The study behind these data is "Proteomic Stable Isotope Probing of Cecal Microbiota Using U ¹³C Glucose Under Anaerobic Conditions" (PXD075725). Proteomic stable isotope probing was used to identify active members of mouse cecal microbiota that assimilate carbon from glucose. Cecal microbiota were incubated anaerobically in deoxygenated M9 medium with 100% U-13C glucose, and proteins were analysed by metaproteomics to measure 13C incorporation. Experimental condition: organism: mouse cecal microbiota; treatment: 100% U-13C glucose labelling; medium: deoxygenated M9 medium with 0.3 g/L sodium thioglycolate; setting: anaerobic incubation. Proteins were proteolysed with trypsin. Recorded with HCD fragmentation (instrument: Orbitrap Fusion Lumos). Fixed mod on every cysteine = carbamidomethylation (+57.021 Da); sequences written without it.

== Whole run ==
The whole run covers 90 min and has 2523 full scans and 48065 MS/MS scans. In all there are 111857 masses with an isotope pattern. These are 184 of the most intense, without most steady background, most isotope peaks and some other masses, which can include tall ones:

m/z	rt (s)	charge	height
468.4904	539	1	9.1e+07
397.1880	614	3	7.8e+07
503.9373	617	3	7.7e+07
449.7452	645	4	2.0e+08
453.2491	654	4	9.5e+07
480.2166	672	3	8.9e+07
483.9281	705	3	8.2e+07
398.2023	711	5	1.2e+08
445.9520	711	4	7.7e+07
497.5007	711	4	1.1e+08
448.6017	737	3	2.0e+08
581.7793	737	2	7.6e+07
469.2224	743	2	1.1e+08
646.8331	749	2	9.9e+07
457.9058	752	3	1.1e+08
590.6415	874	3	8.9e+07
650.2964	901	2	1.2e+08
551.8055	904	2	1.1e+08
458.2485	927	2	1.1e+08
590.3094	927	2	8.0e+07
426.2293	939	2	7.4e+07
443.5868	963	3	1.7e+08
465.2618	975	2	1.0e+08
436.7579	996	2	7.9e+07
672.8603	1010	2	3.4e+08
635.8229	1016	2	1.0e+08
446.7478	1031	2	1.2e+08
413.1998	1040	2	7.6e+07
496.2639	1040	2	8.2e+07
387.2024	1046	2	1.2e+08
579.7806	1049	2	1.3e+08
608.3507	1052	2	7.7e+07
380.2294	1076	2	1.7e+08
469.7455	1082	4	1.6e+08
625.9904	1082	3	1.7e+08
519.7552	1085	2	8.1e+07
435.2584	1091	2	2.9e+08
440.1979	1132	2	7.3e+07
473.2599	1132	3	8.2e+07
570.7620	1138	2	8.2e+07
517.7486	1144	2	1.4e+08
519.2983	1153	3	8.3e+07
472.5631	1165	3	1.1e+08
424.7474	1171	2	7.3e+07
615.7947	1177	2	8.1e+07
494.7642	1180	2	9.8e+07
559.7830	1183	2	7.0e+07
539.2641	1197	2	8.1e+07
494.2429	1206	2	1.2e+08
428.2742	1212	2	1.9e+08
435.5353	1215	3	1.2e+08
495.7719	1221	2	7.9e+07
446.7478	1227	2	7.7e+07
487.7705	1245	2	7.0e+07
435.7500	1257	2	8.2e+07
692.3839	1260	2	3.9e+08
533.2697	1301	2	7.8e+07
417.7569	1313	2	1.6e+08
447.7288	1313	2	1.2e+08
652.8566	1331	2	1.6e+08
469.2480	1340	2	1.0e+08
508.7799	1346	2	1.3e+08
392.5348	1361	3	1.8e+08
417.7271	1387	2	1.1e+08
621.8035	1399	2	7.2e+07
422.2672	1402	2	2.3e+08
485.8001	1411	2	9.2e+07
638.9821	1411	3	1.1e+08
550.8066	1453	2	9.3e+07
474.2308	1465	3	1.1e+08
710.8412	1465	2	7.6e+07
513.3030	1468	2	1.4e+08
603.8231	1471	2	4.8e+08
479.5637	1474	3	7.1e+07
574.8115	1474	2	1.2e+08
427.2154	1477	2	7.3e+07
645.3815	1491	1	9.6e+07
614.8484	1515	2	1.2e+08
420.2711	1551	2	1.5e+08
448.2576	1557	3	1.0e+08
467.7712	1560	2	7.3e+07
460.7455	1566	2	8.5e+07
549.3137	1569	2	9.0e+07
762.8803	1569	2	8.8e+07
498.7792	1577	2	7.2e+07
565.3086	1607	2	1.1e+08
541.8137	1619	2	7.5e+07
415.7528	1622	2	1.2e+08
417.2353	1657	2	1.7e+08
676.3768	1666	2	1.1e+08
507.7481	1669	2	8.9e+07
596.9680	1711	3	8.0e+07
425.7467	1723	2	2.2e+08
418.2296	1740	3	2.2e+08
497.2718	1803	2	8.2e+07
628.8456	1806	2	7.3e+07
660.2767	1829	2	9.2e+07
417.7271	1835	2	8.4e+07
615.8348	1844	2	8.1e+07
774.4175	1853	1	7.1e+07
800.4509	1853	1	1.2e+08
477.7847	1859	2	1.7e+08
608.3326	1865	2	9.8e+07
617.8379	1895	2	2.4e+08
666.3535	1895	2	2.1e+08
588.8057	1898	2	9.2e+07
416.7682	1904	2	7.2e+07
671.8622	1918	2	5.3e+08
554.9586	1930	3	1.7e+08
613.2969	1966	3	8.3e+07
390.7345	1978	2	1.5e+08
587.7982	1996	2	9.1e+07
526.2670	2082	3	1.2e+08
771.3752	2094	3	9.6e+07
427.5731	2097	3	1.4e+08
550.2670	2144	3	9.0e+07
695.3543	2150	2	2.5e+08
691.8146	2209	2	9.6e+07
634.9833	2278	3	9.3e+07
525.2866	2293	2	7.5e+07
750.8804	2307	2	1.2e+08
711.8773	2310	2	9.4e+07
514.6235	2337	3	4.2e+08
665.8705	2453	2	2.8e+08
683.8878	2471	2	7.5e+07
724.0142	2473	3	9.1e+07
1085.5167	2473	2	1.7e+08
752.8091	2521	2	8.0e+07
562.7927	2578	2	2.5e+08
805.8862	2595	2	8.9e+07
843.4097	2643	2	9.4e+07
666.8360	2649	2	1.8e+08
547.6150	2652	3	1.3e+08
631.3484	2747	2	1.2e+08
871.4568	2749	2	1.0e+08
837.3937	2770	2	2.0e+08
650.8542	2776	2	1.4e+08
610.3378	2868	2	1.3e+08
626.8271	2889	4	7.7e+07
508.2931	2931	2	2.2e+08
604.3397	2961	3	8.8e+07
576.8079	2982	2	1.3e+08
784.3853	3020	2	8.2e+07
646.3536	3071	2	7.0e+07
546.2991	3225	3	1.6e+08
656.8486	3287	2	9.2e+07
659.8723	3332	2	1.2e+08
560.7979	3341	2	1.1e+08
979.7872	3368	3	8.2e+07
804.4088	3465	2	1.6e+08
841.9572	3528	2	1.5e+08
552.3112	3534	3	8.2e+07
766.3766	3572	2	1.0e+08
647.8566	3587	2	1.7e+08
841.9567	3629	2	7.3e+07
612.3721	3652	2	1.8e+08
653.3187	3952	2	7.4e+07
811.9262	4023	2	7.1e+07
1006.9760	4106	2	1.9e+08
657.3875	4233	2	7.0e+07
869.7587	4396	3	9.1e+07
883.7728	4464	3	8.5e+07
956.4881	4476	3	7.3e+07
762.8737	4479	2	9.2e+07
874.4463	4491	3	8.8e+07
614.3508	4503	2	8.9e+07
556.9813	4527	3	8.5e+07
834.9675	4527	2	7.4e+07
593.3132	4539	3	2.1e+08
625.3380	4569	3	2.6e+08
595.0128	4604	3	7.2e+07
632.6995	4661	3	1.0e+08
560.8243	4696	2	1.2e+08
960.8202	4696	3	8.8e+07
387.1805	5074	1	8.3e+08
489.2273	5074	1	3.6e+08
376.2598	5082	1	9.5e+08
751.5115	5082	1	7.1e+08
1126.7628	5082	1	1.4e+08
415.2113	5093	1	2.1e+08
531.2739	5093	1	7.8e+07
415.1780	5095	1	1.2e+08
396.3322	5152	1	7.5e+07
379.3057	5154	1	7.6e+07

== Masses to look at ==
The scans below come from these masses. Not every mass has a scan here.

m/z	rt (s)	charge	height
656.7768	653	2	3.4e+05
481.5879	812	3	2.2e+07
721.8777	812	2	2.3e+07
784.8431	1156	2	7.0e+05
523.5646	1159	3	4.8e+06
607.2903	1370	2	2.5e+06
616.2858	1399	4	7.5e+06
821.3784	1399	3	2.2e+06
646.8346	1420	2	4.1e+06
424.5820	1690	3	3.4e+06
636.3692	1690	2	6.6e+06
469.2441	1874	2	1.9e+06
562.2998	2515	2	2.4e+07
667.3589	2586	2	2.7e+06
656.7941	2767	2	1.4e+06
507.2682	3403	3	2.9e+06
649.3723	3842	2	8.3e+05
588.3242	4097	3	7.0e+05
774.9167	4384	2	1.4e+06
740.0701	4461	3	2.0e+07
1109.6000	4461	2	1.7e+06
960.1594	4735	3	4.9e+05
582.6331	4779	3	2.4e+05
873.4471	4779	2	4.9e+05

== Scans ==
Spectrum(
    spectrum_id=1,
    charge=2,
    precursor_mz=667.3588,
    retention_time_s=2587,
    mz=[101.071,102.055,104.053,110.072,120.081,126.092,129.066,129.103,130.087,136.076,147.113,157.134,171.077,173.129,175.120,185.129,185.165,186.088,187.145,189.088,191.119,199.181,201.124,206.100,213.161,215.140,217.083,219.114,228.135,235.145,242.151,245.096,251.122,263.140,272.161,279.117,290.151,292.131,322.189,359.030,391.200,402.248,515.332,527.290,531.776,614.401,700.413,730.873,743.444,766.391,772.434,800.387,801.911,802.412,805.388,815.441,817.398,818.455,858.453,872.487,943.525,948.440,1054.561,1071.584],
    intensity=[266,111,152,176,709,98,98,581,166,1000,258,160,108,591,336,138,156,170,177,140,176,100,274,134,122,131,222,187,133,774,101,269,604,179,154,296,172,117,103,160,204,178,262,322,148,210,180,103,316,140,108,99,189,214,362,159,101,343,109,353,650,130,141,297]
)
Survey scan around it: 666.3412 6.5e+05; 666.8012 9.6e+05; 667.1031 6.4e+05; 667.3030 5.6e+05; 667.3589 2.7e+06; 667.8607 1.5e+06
Fragment ions:
- imm Q, 101.071
- imm E, 102.055
- imm Y, 136.076
- y1, 175.120
- a2, 235.145
- b2, 263.140
- b3, 391.200
- y3, 402.248
- y4, 515.332
- y9-H2O(2+), 527.290
- y5, 614.401
- y6, 743.444
- y7, 872.487
- y8, 943.525
- y9-NH3, 1054.561
- y9, 1071.584
Call: YVQAEEVINLR, 0.99

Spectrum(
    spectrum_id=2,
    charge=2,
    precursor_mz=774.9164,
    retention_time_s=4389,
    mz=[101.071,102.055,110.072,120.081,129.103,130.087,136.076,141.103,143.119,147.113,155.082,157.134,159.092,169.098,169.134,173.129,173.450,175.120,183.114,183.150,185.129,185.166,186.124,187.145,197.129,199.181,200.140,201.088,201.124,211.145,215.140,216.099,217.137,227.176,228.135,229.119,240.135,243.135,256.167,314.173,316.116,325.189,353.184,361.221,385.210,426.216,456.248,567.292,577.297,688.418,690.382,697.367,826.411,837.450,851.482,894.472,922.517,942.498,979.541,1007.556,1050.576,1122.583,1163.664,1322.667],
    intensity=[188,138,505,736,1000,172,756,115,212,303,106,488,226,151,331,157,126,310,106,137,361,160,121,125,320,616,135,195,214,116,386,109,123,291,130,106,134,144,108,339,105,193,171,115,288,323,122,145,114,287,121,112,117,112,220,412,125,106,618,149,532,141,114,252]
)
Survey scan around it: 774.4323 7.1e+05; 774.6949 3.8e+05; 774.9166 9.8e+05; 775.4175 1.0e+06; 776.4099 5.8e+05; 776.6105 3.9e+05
Fragment ions:
- imm E, 102.055
- imm F, 120.081
- y1, 175.120
- a2, 199.181
- b2, 227.176
- internal IAE, 314.173
- internal AED, 316.116
- y3, 361.221
- y5, 577.297
- y6, 690.382
- y7, 837.450
- y8, 894.472
- y9, 1007.556
- y10, 1122.583
- y12, 1322.667
Call: IIAEDLGFLTDSVR, 0.99

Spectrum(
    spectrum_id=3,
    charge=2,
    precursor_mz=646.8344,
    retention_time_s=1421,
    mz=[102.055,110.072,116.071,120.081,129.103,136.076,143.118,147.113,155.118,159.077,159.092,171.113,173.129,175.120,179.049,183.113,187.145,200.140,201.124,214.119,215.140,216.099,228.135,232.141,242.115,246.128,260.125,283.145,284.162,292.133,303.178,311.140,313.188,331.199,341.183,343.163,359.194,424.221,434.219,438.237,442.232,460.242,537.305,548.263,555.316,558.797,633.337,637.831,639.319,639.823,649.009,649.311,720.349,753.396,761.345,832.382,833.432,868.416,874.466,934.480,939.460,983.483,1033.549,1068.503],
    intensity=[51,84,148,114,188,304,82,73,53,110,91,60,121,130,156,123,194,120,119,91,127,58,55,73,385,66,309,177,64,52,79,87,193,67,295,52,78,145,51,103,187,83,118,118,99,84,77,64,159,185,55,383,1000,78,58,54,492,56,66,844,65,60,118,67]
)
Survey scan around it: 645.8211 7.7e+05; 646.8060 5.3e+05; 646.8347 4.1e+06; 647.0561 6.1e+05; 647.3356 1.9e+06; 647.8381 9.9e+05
Fragment ions:
- b2, 159.077
- internal TV-CO, 173.129
- y1, 175.120
- internal TV-H2O, 183.113
- internal TI-CO, 187.145
- internal TV, 201.124
- internal TI, 215.140
- internal TN, 216.099
- y2, 232.141
- b3-H2O, 242.115
- b3, 260.125
- y3, 303.178
- a4, 331.199
- b4-H2O, 341.183
- b4, 359.194
- y4, 434.219
- b5-H2O, 442.232
- b5, 460.242
- y5, 548.263
- b6-H2O, 555.316
- y11-H2O(2+), 558.797
- p-H2O(2+), 637.831
- y6, 649.311
- y7, 720.349
- y8, 833.432
- y9, 934.480
- y10, 1033.549
Call: TGTVTIATNMAGR, 0.99

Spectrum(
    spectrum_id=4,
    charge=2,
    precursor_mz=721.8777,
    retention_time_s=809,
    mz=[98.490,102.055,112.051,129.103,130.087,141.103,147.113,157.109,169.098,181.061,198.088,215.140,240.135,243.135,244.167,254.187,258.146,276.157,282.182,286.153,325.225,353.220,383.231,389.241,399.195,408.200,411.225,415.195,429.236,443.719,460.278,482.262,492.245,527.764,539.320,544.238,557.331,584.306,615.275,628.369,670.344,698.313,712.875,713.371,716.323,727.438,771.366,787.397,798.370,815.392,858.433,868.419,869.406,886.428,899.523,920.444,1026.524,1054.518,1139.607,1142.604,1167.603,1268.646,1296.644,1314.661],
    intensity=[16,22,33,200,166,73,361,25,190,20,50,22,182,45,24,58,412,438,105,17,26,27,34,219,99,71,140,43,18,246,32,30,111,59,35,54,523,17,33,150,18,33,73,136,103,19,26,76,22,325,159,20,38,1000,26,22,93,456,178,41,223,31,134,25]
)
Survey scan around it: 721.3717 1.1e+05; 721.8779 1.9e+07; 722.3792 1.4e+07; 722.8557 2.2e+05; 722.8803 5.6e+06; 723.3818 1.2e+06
Fragment ions:
- imm E, 102.055
- y1-H2O, 129.103
- y1-NH3, 130.087
- internal AP-CO, 141.103
- y1, 147.113
- internal AP, 169.098
- internal IE-CO, 215.140
- internal APA, 240.135
- internal IE, 243.135
- y2-H2O, 258.146
- y2, 276.157
- internal PAI, 282.182
- b2, 286.153
- internal APAI, 353.220
- y3, 389.241
- b7-H2O(2+), 399.195
- b7(2+), 408.200
- internal PAIE, 411.225
- b3, 415.195
- b8(2+), 443.719
- y4, 460.278
- b9(2+), 492.245
- b10(2+), 527.764
- y5-H2O, 539.320
- b4, 544.238
- y5, 557.331
- b11(2+), 584.306
- b5, 615.275
- y6, 628.369
- b6-H2O, 698.313
- p-H2O(2+), 712.875
- p-NH3(2+), 713.371
- b6, 716.323
- y7, 727.438
- a7, 787.397
- b7-NH3, 798.370
- b7, 815.392
- a8, 858.433
- b8-H2O, 868.419
- b8-NH3, 869.406
- b8, 886.428
- y9, 899.523
- a10, 1026.524
- b10, 1054.518
- y11-H2O, 1139.607
- b11, 1167.603
- y12-H2O, 1268.646
- b12, 1296.644
Call: REEEATVAPAIEK, 0.99

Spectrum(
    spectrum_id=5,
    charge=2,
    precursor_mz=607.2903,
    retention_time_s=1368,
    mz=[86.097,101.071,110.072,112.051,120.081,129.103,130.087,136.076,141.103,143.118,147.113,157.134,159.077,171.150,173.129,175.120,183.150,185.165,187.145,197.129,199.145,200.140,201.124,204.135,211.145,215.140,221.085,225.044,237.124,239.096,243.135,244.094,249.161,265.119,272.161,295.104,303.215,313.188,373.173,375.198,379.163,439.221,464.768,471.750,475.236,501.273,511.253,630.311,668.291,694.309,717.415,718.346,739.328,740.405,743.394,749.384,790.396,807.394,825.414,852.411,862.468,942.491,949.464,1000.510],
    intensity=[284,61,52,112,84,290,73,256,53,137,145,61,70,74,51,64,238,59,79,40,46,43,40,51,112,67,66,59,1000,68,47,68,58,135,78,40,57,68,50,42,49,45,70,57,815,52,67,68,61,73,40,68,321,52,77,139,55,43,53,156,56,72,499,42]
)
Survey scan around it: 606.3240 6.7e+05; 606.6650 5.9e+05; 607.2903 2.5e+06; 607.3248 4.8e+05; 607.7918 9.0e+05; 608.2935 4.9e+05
Fragment ions:
- imm L/I, 86.097
- y1-H2O, 129.103
- y1-NH3, 130.087
- imm Y, 136.076
- y1, 147.113
- internal PL-CO, 183.150
- internal PL, 211.145
- a2, 237.124
- b2, 265.119
- y3, 439.221
- y8(2+), 475.236
- internal PLAND, 511.253
- y5, 668.291
- y6, 739.328
- y7, 852.411
- y8, 949.464
Call: TYPLANDYEK, 0.75

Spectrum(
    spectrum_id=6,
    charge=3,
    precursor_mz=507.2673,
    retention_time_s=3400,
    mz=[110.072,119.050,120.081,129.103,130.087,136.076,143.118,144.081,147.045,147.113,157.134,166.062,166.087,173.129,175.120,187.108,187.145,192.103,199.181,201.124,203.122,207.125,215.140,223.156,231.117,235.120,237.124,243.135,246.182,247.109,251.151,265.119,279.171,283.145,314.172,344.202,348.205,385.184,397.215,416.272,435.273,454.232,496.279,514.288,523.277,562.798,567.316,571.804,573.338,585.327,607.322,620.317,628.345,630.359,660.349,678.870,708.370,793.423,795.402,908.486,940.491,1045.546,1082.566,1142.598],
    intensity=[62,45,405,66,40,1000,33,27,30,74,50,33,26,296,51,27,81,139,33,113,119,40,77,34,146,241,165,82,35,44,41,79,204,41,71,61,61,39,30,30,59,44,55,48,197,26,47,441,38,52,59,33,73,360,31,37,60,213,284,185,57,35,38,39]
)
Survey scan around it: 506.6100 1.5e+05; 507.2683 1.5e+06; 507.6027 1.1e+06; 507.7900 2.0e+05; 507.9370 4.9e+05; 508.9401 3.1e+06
Fragment ions:
- imm H, 110.072
- imm F, 120.081
- imm Y, 136.076
- internal IS-CO, 173.129
- y1, 175.120
- internal TI-CO, 187.145
- internal IS, 201.124
- internal PH-CO, 207.125
- internal TI, 215.140
- internal HI-CO, 223.156
- internal PH, 235.120
- a2, 237.124
- b2-H2O, 247.109
- internal HI, 251.151
- b2, 265.119
- internal IPH, 348.205
- y3, 435.273
- y9(2+), 523.277
- y10-H2O(2+), 562.798
- y10(2+), 571.804
- y5, 607.322
- y11(2+), 628.345
- y12(2+), 678.870
- y6, 708.370
- y7, 795.402
- y8, 908.486
- y9, 1045.546
- y10, 1142.598
Call: YTIPHISTGDIFR, 0.99

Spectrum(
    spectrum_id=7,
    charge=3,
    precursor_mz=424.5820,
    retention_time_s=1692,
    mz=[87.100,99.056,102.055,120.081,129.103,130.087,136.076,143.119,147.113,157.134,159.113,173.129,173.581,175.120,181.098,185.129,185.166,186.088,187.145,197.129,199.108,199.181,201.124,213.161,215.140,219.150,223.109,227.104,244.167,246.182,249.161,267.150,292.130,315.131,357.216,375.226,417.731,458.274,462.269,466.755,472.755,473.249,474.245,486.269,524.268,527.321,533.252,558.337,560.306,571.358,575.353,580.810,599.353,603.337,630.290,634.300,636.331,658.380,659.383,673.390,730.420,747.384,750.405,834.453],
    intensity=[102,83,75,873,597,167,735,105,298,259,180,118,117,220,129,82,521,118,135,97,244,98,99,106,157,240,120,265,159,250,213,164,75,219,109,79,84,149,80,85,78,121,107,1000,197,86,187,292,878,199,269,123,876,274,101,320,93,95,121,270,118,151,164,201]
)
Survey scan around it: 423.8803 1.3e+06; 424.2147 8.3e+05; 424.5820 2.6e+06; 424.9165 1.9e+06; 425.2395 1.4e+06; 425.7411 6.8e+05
Fragment ions:
- imm E, 102.055
- y1-H2O, 129.103
- y1-NH3, 130.087
- y1, 147.113
- y2, 246.182
- internal GQE, 315.131
- y3-H2O, 357.216
- y3, 375.226
- a4, 458.274
- b4, 486.269
- y5, 560.306
- a5, 571.358
- b5, 599.353
- y6, 673.390
Call: RLSELLGQEVK, 0.99

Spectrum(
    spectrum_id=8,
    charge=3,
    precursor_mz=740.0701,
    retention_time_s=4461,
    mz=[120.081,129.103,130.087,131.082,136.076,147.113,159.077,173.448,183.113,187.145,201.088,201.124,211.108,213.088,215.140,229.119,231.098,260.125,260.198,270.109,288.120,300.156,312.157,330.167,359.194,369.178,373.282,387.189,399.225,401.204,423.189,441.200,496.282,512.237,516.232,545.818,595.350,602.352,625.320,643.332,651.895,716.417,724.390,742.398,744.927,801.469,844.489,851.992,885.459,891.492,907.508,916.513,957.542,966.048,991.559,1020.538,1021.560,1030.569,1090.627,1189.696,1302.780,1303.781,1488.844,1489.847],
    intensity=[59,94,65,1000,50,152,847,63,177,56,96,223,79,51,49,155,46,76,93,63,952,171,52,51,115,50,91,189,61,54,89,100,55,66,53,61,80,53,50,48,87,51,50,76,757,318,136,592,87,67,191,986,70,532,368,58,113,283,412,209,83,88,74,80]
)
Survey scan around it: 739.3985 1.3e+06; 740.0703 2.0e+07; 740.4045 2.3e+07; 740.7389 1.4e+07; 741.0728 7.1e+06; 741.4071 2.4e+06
Fragment ions:
- imm F, 120.081
- y1-H2O, 129.103
- y1-NH3, 130.087
- a2, 131.082
- y1, 147.113
- b2, 159.077
- y3(2+), 187.145
- internal AE, 201.088
- internal EV-CO, 201.124
- internal EV-H2O, 211.108
- internal ET-H2O, 213.088
- internal TL, 215.140
- internal EV, 229.119
- internal ET, 231.098
- a3, 260.125
- y2, 260.198
- b3-H2O, 270.109
- b3, 288.120
- internal AEV, 300.156
- internal VET-H2O, 312.157
- internal VET, 330.167
- a4, 359.194
- b4-H2O, 369.178
- y3, 373.282
- b4, 387.189
- internal GELV, 399.225
- internal ETLG, 401.204
- y8(2+), 496.282
- b5, 516.232
- y9(2+), 545.818
- y10(2+), 595.350
- y5, 602.352
- y11(2+), 651.895
- y12(2+), 716.417
- y13(2+), 744.927
- y14(2+), 801.469
- y7, 844.489
- y15(2+), 851.992
- y16-H2O(2+), 907.508
- y16(2+), 916.513
- y17-NH3(2+), 957.542
- y17(2+), 966.048
- y8, 991.559
- y18-H2O(2+), 1021.560
- y18(2+), 1030.569
- y9, 1090.627
- y10, 1189.696
- y11, 1302.780
- y11+i, 1303.781
- y13, 1488.844
- y13+i, 1489.847
Call: SAEVETLGELVVFNKNDLLK, 0.99

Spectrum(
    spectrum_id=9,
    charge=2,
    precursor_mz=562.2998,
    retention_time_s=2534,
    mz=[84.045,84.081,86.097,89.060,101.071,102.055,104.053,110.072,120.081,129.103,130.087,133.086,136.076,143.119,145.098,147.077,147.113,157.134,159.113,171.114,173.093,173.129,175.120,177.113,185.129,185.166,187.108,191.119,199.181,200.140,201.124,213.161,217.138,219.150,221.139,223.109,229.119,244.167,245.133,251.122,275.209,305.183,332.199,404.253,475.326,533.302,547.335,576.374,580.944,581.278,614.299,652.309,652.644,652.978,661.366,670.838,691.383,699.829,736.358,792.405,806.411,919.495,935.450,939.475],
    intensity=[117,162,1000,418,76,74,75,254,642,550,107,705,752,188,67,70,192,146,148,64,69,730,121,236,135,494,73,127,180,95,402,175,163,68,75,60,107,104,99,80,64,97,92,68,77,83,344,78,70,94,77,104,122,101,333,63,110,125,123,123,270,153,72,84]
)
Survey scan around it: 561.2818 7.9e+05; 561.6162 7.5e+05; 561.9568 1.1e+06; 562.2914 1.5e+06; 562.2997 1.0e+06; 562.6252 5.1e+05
Fragment ions:
- imm L/I, 86.097
- imm M, 104.053
- imm F, 120.081
- a2, 157.134
- y1, 175.120
- b2, 185.129
- b3, 332.199
- y5, 533.302
- y7, 661.366
- y8, 792.405
- y9, 939.475
Call: IAFMGATSIGR, 0.99

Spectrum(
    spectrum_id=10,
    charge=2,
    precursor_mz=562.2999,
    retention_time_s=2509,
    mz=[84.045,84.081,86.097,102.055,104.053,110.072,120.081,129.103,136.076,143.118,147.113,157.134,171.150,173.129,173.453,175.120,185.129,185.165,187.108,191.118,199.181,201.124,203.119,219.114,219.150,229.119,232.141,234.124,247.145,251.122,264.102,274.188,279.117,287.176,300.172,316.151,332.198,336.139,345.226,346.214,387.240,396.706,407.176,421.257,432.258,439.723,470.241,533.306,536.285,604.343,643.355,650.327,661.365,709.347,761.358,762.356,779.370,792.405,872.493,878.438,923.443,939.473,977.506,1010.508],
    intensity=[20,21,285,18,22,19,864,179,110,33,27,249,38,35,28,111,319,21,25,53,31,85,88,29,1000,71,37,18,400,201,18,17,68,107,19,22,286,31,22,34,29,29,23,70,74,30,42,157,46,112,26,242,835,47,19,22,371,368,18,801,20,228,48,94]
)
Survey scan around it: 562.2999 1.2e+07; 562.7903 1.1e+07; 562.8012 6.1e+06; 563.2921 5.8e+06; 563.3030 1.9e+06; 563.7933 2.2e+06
The same precursor as scan 9 and at about the same time. The peaks in common include scan 9's b2, b3, y1, y5, y7, y8 and y9.
Fragment ions:
- imm L/I, 86.097
- imm M, 104.053
- imm F, 120.081
- a2, 157.134
- internal SI-CO, 173.129
- y1, 175.120
- b2, 185.129
- internal AF-CO, 191.118
- internal SI, 201.124
- internal AF, 219.114
- y2, 232.141
- internal FM-CO, 251.122
- internal FM, 279.117
- b3, 332.198
- internal FMG, 336.139
- y3, 345.226
- y8(2+), 396.706
- internal AFMG, 407.176
- y4, 432.258
- y9(2+), 470.241
- y5, 533.306
- y6, 604.343
- y7-H2O, 643.355
- y7, 661.365
- y8, 792.405
- y9, 939.473
- y10, 1010.508
Call: IAFMGATSIGR, 0.99
Another precursor seems to contribute: FVVENDFVR (2+, m/z 562.79): b2 247.145, y2 274.188, b3 346.214, y3 421.257, y4 536.285, y5 650.327, y6 779.370, y7 878.438, y8 977.506

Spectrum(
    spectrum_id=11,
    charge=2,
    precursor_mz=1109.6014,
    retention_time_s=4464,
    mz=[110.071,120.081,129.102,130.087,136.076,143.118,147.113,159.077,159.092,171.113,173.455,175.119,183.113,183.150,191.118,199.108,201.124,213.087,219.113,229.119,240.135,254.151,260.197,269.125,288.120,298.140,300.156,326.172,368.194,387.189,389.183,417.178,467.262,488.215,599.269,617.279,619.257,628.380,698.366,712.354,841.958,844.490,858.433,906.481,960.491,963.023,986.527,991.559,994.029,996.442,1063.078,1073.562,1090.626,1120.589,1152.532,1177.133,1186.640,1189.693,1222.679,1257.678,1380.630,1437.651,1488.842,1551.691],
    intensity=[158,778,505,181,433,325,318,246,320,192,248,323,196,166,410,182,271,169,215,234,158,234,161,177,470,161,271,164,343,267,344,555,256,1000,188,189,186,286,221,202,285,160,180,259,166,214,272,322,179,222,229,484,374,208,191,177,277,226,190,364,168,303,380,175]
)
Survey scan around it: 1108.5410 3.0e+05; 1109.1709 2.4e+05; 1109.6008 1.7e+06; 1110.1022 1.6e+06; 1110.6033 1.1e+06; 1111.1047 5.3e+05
Same neutral mass as scan 8, at another charge and at about the same time. Recurring here: scan 8's b4, y1, y2, y7, y8, y9, y10 and y13.
Fragment ions:
- imm F, 120.081
- y1-H2O, 129.102
- y1-NH3, 130.087
- y1, 147.113
- b2, 159.077
- y2, 260.197
- b3, 288.120
- internal AEV, 300.156
- b4, 387.189
- b6-H2O, 599.269
- b6, 617.279
- b7-H2O, 712.354
- y7, 844.490
- y8, 991.559
- y9, 1090.626
- y10, 1189.693
- y13, 1488.842
Call: SAEVETLGELVVFNKNDLLK, 0.99

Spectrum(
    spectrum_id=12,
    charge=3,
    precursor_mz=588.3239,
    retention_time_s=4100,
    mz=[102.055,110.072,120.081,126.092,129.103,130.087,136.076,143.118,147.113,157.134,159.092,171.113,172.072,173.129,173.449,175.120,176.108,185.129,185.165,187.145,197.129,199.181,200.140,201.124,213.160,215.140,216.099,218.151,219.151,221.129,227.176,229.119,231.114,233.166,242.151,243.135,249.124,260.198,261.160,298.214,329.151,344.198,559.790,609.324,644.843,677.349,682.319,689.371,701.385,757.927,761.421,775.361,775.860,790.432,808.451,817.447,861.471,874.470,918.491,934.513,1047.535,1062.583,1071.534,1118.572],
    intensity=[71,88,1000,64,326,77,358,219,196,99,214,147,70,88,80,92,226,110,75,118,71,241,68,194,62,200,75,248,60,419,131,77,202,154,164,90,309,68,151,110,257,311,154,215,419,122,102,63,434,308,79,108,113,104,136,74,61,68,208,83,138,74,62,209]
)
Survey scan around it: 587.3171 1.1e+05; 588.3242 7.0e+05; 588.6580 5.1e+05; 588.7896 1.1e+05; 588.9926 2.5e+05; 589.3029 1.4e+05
Fragment ions:
- imm E, 102.055
- imm F, 120.081
- y1-H2O, 129.103
- y1-NH3, 130.087
- internal AV-CO, 143.118
- y1, 147.113
- internal LA-CO, 157.134
- internal AV, 171.113
- internal LA, 185.129
- internal TI-CO, 187.145
- internal TI-H2O, 197.129
- internal IL-CO, 199.181
- y2-H2O, 200.140
- y2-NH3, 201.124
- internal TI, 215.140
- y2, 218.151
- a2, 221.129
- internal IL, 227.176
- b2-H2O, 231.114
- internal AVA, 242.151
- b2, 249.124
- internal ILA, 298.214
- b3-H2O, 344.198
- y11(2+), 559.790
- y12(2+), 609.324
- y13(2+), 644.843
- y6, 677.349
- y14(2+), 701.385
- y15(2+), 757.927
- y7, 790.432
- y16(2+), 808.451
- y8, 861.471
- y9, 918.491
- y10, 1047.535
- y11, 1118.572
Call: FTILAVAEGAISKEDAK, 0.99

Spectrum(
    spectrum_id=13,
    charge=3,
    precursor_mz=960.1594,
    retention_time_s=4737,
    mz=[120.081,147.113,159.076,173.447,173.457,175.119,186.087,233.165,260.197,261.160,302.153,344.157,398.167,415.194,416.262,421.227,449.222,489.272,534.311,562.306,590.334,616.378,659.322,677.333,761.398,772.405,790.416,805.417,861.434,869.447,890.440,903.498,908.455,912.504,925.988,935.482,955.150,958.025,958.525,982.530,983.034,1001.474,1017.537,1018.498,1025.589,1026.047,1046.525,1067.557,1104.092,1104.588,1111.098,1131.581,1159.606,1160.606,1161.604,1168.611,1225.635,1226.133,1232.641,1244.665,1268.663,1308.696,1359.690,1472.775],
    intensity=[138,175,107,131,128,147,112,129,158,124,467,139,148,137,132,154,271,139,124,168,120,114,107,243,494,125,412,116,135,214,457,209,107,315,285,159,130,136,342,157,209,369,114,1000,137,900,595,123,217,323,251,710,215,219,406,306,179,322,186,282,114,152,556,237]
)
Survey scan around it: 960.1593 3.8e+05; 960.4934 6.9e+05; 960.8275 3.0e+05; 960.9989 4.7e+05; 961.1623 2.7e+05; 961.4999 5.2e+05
Fragment ions: no ion series assigned
Call: none found

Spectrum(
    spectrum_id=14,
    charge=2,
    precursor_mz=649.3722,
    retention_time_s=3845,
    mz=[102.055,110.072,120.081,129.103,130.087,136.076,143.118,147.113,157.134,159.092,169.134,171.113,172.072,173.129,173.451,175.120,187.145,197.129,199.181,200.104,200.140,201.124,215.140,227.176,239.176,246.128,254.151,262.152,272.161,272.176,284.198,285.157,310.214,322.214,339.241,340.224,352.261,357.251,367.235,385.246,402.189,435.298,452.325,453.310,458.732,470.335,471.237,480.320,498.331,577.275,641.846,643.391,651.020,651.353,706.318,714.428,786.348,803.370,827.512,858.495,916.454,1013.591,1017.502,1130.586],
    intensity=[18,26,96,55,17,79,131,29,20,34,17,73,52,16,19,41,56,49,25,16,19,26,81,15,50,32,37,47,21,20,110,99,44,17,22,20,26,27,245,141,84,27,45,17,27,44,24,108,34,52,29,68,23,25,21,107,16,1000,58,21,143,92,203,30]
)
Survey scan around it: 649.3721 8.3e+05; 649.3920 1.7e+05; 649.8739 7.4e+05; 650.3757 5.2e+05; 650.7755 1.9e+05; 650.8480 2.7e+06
Fragment ions:
- imm W, 159.092
- b2, 172.072
- y1, 175.120
- b3, 285.157
- b4, 471.237
- y7, 643.391
- y8, 714.428
- y9, 827.512
- y10, 1013.591
Call: NGIWLAGGGALLR, 0.90

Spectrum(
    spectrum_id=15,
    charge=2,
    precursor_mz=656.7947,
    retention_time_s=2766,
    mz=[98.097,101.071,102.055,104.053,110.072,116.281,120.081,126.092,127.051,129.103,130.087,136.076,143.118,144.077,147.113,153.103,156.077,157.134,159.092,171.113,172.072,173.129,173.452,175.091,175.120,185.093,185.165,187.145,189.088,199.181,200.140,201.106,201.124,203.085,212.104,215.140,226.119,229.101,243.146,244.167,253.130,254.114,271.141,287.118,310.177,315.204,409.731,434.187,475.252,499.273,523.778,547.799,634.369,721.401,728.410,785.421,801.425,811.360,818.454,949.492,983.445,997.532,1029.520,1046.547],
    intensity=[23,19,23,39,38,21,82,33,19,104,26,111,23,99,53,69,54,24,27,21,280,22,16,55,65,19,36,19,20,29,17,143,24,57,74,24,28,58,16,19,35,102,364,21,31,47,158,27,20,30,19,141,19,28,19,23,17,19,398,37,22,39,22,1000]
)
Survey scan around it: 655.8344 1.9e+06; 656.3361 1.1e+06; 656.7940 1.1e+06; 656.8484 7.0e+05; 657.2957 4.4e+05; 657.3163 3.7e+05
Fragment ions: no ion series assigned
Call: no peptide assigned

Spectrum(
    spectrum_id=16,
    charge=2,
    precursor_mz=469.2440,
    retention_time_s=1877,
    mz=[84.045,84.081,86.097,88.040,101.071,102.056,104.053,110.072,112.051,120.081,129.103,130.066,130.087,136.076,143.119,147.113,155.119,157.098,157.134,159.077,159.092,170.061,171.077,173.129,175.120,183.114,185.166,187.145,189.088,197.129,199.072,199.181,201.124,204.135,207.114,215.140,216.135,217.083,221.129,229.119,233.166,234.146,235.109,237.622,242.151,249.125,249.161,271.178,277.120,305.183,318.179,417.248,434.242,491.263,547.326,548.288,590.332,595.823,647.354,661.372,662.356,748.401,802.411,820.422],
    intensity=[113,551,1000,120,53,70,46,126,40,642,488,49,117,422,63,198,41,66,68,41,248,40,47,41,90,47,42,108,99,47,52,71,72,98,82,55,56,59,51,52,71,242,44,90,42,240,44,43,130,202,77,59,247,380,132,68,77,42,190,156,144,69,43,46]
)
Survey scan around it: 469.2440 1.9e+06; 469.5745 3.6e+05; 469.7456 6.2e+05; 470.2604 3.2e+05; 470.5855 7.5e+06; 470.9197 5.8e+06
Fragment ions:
- imm E-H2O, 84.045
- imm K-NH3, 84.081
- imm L/I, 86.097
- imm E, 102.056
- imm M, 104.053
- imm F, 120.081
- y1-H2O, 129.103
- y1-NH3, 130.087
- y1, 147.113
- y2, 204.135
- a2, 249.125
- b2, 277.120
- y3, 318.179
- y4, 417.248
- y5, 548.288
- y6, 661.372
Call: FELMVNGK, 0.99

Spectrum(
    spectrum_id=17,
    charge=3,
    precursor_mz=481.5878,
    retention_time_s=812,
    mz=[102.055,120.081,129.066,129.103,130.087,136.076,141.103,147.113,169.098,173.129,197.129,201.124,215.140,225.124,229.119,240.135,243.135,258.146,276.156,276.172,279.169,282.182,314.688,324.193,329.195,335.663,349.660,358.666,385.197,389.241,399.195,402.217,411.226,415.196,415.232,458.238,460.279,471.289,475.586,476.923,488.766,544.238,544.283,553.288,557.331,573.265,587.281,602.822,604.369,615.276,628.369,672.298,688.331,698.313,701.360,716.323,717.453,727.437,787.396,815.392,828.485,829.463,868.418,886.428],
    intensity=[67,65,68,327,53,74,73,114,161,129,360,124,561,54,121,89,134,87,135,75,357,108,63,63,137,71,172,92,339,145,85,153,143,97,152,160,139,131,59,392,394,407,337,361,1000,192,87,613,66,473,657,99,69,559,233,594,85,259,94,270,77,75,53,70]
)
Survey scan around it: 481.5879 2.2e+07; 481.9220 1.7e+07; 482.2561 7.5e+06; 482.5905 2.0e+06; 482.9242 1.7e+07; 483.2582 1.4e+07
The same neutral mass as scan 4, at another charge and at about the same time. Recurring here: that scan's b8, y1, y2, y3, y4, y5, y6 and y7.
Fragment ions:
- imm E, 102.055
- y1-H2O, 129.103
- y1-NH3, 130.087
- internal AP-CO, 141.103
- y1, 147.113
- internal AP, 169.098
- internal TV-CO, 173.129
- internal TV, 201.124
- internal IE-CO, 215.140
- internal IE-H2O, 225.124
- internal APA, 240.135
- internal IE, 243.135
- y2-H2O, 258.146
- y2, 276.156
- y5(2+), 279.169
- internal PAI, 282.182
- y6(2+), 314.688
- b6-H2O(2+), 349.660
- b6(2+), 358.666
- y3, 389.241
- b7-H2O(2+), 399.195
- internal PAIE, 411.226
- b3, 415.196
- y4, 460.279
- p-H2O(3+), 475.586
- b4, 544.238
- y5, 557.331
- a5, 587.281
- b5, 615.276
- y6, 628.369
- a6, 688.331
- b6-H2O, 698.313
- b6, 716.323
- y7, 727.437
- a7, 787.396
- b7, 815.392
- y8, 828.485
- b8-H2O, 868.418
- b8, 886.428
Call: REEEATVAPAIEK, 0.99

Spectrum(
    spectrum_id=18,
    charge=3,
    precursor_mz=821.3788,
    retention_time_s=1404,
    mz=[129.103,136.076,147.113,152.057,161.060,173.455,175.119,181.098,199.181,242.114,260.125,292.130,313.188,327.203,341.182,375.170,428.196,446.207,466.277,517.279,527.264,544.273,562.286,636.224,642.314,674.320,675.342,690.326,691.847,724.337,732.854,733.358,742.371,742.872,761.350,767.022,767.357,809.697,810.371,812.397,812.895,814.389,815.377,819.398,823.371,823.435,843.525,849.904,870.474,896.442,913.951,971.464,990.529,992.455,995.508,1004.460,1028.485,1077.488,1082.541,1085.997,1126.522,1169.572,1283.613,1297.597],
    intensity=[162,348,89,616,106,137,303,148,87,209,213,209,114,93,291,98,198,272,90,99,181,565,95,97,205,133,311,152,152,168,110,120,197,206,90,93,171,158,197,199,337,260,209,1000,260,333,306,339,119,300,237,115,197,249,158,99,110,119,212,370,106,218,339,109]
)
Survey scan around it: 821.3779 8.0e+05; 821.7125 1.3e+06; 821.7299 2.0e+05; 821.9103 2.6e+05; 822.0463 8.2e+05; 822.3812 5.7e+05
Fragment ions:
- imm Y, 136.076
- y1, 175.119
- b2, 292.130
- b5, 636.224
- y11(2+), 675.342
- y12-NH3(2+), 724.337
- y12(2+), 732.854
- y12(2+)+i, 733.358
- y19(3+), 767.022
- y19(3+)+i, 767.357
- y13(2+), 814.389
- p-H2O(3+), 815.377
- y14(2+), 849.904
- y15(2+), 913.951
- y16(2+), 971.464
- y17(2+), 1028.485
- y18-NH3(2+), 1077.488
- y18(2+), 1085.997
Call: YQDNDKAYDTNAYTRPEIER, 0.90

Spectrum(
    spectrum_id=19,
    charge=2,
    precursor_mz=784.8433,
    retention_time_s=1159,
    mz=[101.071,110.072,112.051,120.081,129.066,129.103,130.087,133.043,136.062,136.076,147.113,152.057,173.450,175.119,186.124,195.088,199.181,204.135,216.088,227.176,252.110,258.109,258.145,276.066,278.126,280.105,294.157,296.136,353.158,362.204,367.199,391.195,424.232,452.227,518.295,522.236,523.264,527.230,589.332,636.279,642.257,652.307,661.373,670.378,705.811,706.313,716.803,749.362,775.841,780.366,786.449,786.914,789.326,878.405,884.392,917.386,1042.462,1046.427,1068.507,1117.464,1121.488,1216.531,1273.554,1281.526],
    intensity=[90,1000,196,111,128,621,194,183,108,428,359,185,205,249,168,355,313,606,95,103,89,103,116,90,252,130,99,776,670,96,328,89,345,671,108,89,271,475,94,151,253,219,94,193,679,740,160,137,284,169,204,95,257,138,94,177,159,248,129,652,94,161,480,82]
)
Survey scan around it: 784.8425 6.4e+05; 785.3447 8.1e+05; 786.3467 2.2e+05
Fragment ions:
- imm Q, 101.071
- imm H, 110.072
- imm F, 120.081
- y1-H2O, 129.103
- y1-NH3, 130.087
- imm C(cam), 133.043
- imm Y, 136.076
- y1, 147.113
- y2-H2O, 186.124
- internal GH, 195.088
- y2, 204.135
- internal GHG, 252.110
- internal EQ, 258.109
- internal DC, 276.066
- b3-H2O, 278.126
- internal HGV, 294.157
- b3, 296.136
- b4, 353.158
- y3, 367.199
- a5, 424.232
- b5, 452.227
- b6, 523.264
- y4, 527.230
- y5, 642.257
- b7, 652.307
- y12(2+), 705.811
- y12(2+)+i, 706.313
- p-H2O(2+), 775.841
- b8, 780.366
- y6, 789.326
- y7, 917.386
- b10, 1042.462
- y8, 1046.427
- y9, 1117.464
- y10, 1216.531
- y11, 1273.554
Call: TGHGVAEQFDCYGK, 0.99

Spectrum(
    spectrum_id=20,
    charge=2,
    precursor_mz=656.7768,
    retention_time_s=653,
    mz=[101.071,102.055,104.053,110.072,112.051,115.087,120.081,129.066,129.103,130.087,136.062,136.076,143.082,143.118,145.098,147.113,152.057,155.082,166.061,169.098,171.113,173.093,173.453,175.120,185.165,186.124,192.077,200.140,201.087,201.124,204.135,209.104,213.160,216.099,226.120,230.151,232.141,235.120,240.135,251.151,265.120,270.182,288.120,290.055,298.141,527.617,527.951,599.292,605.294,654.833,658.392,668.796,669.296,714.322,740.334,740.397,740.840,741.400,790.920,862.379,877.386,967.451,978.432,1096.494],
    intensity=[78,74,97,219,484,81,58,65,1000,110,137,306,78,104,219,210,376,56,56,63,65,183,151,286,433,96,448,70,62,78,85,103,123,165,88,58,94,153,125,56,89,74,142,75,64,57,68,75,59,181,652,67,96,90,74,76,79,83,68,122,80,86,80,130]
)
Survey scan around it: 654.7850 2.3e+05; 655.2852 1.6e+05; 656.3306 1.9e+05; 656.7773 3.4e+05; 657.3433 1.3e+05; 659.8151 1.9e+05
Fragment ions: no ion series assigned
Call: unknown

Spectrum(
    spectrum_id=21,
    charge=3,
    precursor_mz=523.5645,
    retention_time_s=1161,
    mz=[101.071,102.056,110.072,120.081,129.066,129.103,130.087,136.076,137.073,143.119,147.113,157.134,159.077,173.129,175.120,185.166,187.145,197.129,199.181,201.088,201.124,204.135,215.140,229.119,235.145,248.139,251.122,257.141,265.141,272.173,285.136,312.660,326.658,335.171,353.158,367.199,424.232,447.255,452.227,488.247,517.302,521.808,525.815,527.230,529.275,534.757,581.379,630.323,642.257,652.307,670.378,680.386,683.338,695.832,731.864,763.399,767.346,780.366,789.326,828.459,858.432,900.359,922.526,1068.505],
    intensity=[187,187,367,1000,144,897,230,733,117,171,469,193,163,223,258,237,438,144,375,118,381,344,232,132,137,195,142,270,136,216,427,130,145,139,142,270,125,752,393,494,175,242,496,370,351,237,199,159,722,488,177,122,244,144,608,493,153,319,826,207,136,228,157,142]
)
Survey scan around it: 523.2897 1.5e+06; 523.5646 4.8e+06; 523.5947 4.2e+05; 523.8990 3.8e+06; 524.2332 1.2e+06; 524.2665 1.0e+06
The same neutral mass as scan 19, in a different charge state and at about the same time. Recurring here: that scan's b7, b8, y1, y2, y3, y4, y5 and y6.
Fragment ions:
- imm Q, 101.071
- imm E, 102.056
- imm H, 110.072
- imm F, 120.081
- y1-H2O, 129.103
- y1-NH3, 130.087
- imm Y, 136.076
- y1, 147.113
- b2, 159.077
- y2, 204.135
- b7(2+), 326.658
- b4, 353.158
- y3, 367.199
- a5, 424.232
- b5, 452.227
- y4, 527.230
- y5, 642.257
- b7, 652.307
- b8, 780.366
- y6, 789.326
- y7-NH3, 900.359
Call: TGHGVAEQFDCYGK, 0.99

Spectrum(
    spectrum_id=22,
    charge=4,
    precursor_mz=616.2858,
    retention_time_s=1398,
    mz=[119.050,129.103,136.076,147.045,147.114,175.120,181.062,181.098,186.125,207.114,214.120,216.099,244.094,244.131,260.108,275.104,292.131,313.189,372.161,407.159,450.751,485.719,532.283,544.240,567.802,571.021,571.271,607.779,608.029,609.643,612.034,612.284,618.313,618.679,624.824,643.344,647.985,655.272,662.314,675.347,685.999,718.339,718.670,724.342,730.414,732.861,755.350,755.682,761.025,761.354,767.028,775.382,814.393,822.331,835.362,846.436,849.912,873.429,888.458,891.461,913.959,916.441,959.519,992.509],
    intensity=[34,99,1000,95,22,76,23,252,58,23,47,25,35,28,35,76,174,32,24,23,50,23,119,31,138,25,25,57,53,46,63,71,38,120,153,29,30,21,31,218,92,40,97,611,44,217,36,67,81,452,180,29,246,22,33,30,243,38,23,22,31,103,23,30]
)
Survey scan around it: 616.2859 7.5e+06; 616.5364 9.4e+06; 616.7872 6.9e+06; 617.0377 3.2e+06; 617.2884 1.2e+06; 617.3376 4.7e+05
The same neutral mass as scan 18, at another charge and at about the same time. Recurring here: that scan's b2, y1, y11(2+), y12(2+), y13(2+), y14(2+), y15(2+) and y19(3+).
Fragment ions:
- imm Y, 136.076
- y1, 175.120
- internal TN, 216.099
- internal QD, 244.094
- internal DK, 244.131
- b2-NH3, 275.104
- b2, 292.131
- b3, 407.159
- y7(2+), 450.751
- y8(2+), 532.283
- y9(2+), 567.802
- y15(3+), 609.643
- p-NH3(4+), 612.034
- p-NH3(4+)+i, 612.284
- y10(2+), 624.824
- y5, 643.344
- y16(3+), 647.985
- y11(2+), 675.347
- y17(3+), 685.999
- y18(3+), 724.342
- y12(2+), 732.861
- y19(3+), 767.028
- y13(2+), 814.393
- b7, 835.362
- y14(2+), 849.912
- y15(2+), 913.959
Call: YQDNDKAYDTNAYTRPEIER, 0.99

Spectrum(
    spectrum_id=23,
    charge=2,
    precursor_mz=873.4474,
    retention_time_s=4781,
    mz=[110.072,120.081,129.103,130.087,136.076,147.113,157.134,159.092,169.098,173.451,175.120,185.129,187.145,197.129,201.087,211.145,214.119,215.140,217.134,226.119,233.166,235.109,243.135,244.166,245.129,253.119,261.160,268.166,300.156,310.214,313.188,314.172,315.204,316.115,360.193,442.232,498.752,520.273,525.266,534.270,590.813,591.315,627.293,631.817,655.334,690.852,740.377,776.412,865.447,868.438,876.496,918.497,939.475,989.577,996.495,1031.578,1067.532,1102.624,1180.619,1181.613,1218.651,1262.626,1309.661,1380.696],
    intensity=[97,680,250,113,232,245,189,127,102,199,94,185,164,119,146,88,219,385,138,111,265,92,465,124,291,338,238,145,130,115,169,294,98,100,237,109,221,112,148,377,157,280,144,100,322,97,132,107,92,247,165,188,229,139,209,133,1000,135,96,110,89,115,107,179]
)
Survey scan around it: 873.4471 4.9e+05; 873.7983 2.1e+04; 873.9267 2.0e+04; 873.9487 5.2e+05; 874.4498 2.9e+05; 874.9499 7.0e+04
Fragment ions:
- imm H, 110.072
- imm F, 120.081
- y2-H2O, 235.109
- y2, 253.119
- internal LGAA, 313.188
- internal AIE, 314.172
- b11(2+), 498.752
- b12-H2O(2+), 525.266
- b12(2+), 534.270
- b13(2+), 590.813
- b6, 627.293
- b14(2+), 655.334
- b15(2+), 690.852
- b7, 740.377
- b9, 868.438
- b10, 939.475
- b11, 996.495
- b12, 1067.532
- b13, 1180.619
- b13+i, 1181.613
- b14, 1309.661
- b15, 1380.696
Call: SMTGHLLGAAGAIEALFS, 0.99

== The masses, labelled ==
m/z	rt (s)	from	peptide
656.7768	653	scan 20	unlabelled
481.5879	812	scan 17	REEEATVAPAIEK
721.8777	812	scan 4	REEEATVAPAIEK
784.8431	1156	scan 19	TGHGVAEQFDCYGK
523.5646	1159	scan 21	TGHGVAEQFDCYGK
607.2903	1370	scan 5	TYPLANDYEK (uncertain)
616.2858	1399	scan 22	YQDNDKAYDTNAYTRPEIER
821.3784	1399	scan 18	YQDNDKAYDTNAYTRPEIER
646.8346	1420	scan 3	TGTVTIATNMAGR
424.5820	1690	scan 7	RLSELLGQEVK
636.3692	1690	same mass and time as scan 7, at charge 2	RLSELLGQEVK
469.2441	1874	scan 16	FELMVNGK
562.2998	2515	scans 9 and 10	IAFMGATSIGR
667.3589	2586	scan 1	YVQAEEVINLR
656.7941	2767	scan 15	unlabelled
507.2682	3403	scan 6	YTIPHISTGDIFR
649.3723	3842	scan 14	NGIWLAGGGALLR
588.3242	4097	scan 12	FTILAVAEGAISKEDAK
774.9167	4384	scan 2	IIAEDLGFLTDSVR
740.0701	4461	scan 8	SAEVETLGELVVFNKNDLLK
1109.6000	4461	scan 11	SAEVETLGELVVFNKNDLLK
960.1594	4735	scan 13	unlabelled
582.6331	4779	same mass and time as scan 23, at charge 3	SMTGHLLGAAGAIEALFS
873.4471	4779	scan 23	SMTGHLLGAAGAIEALFS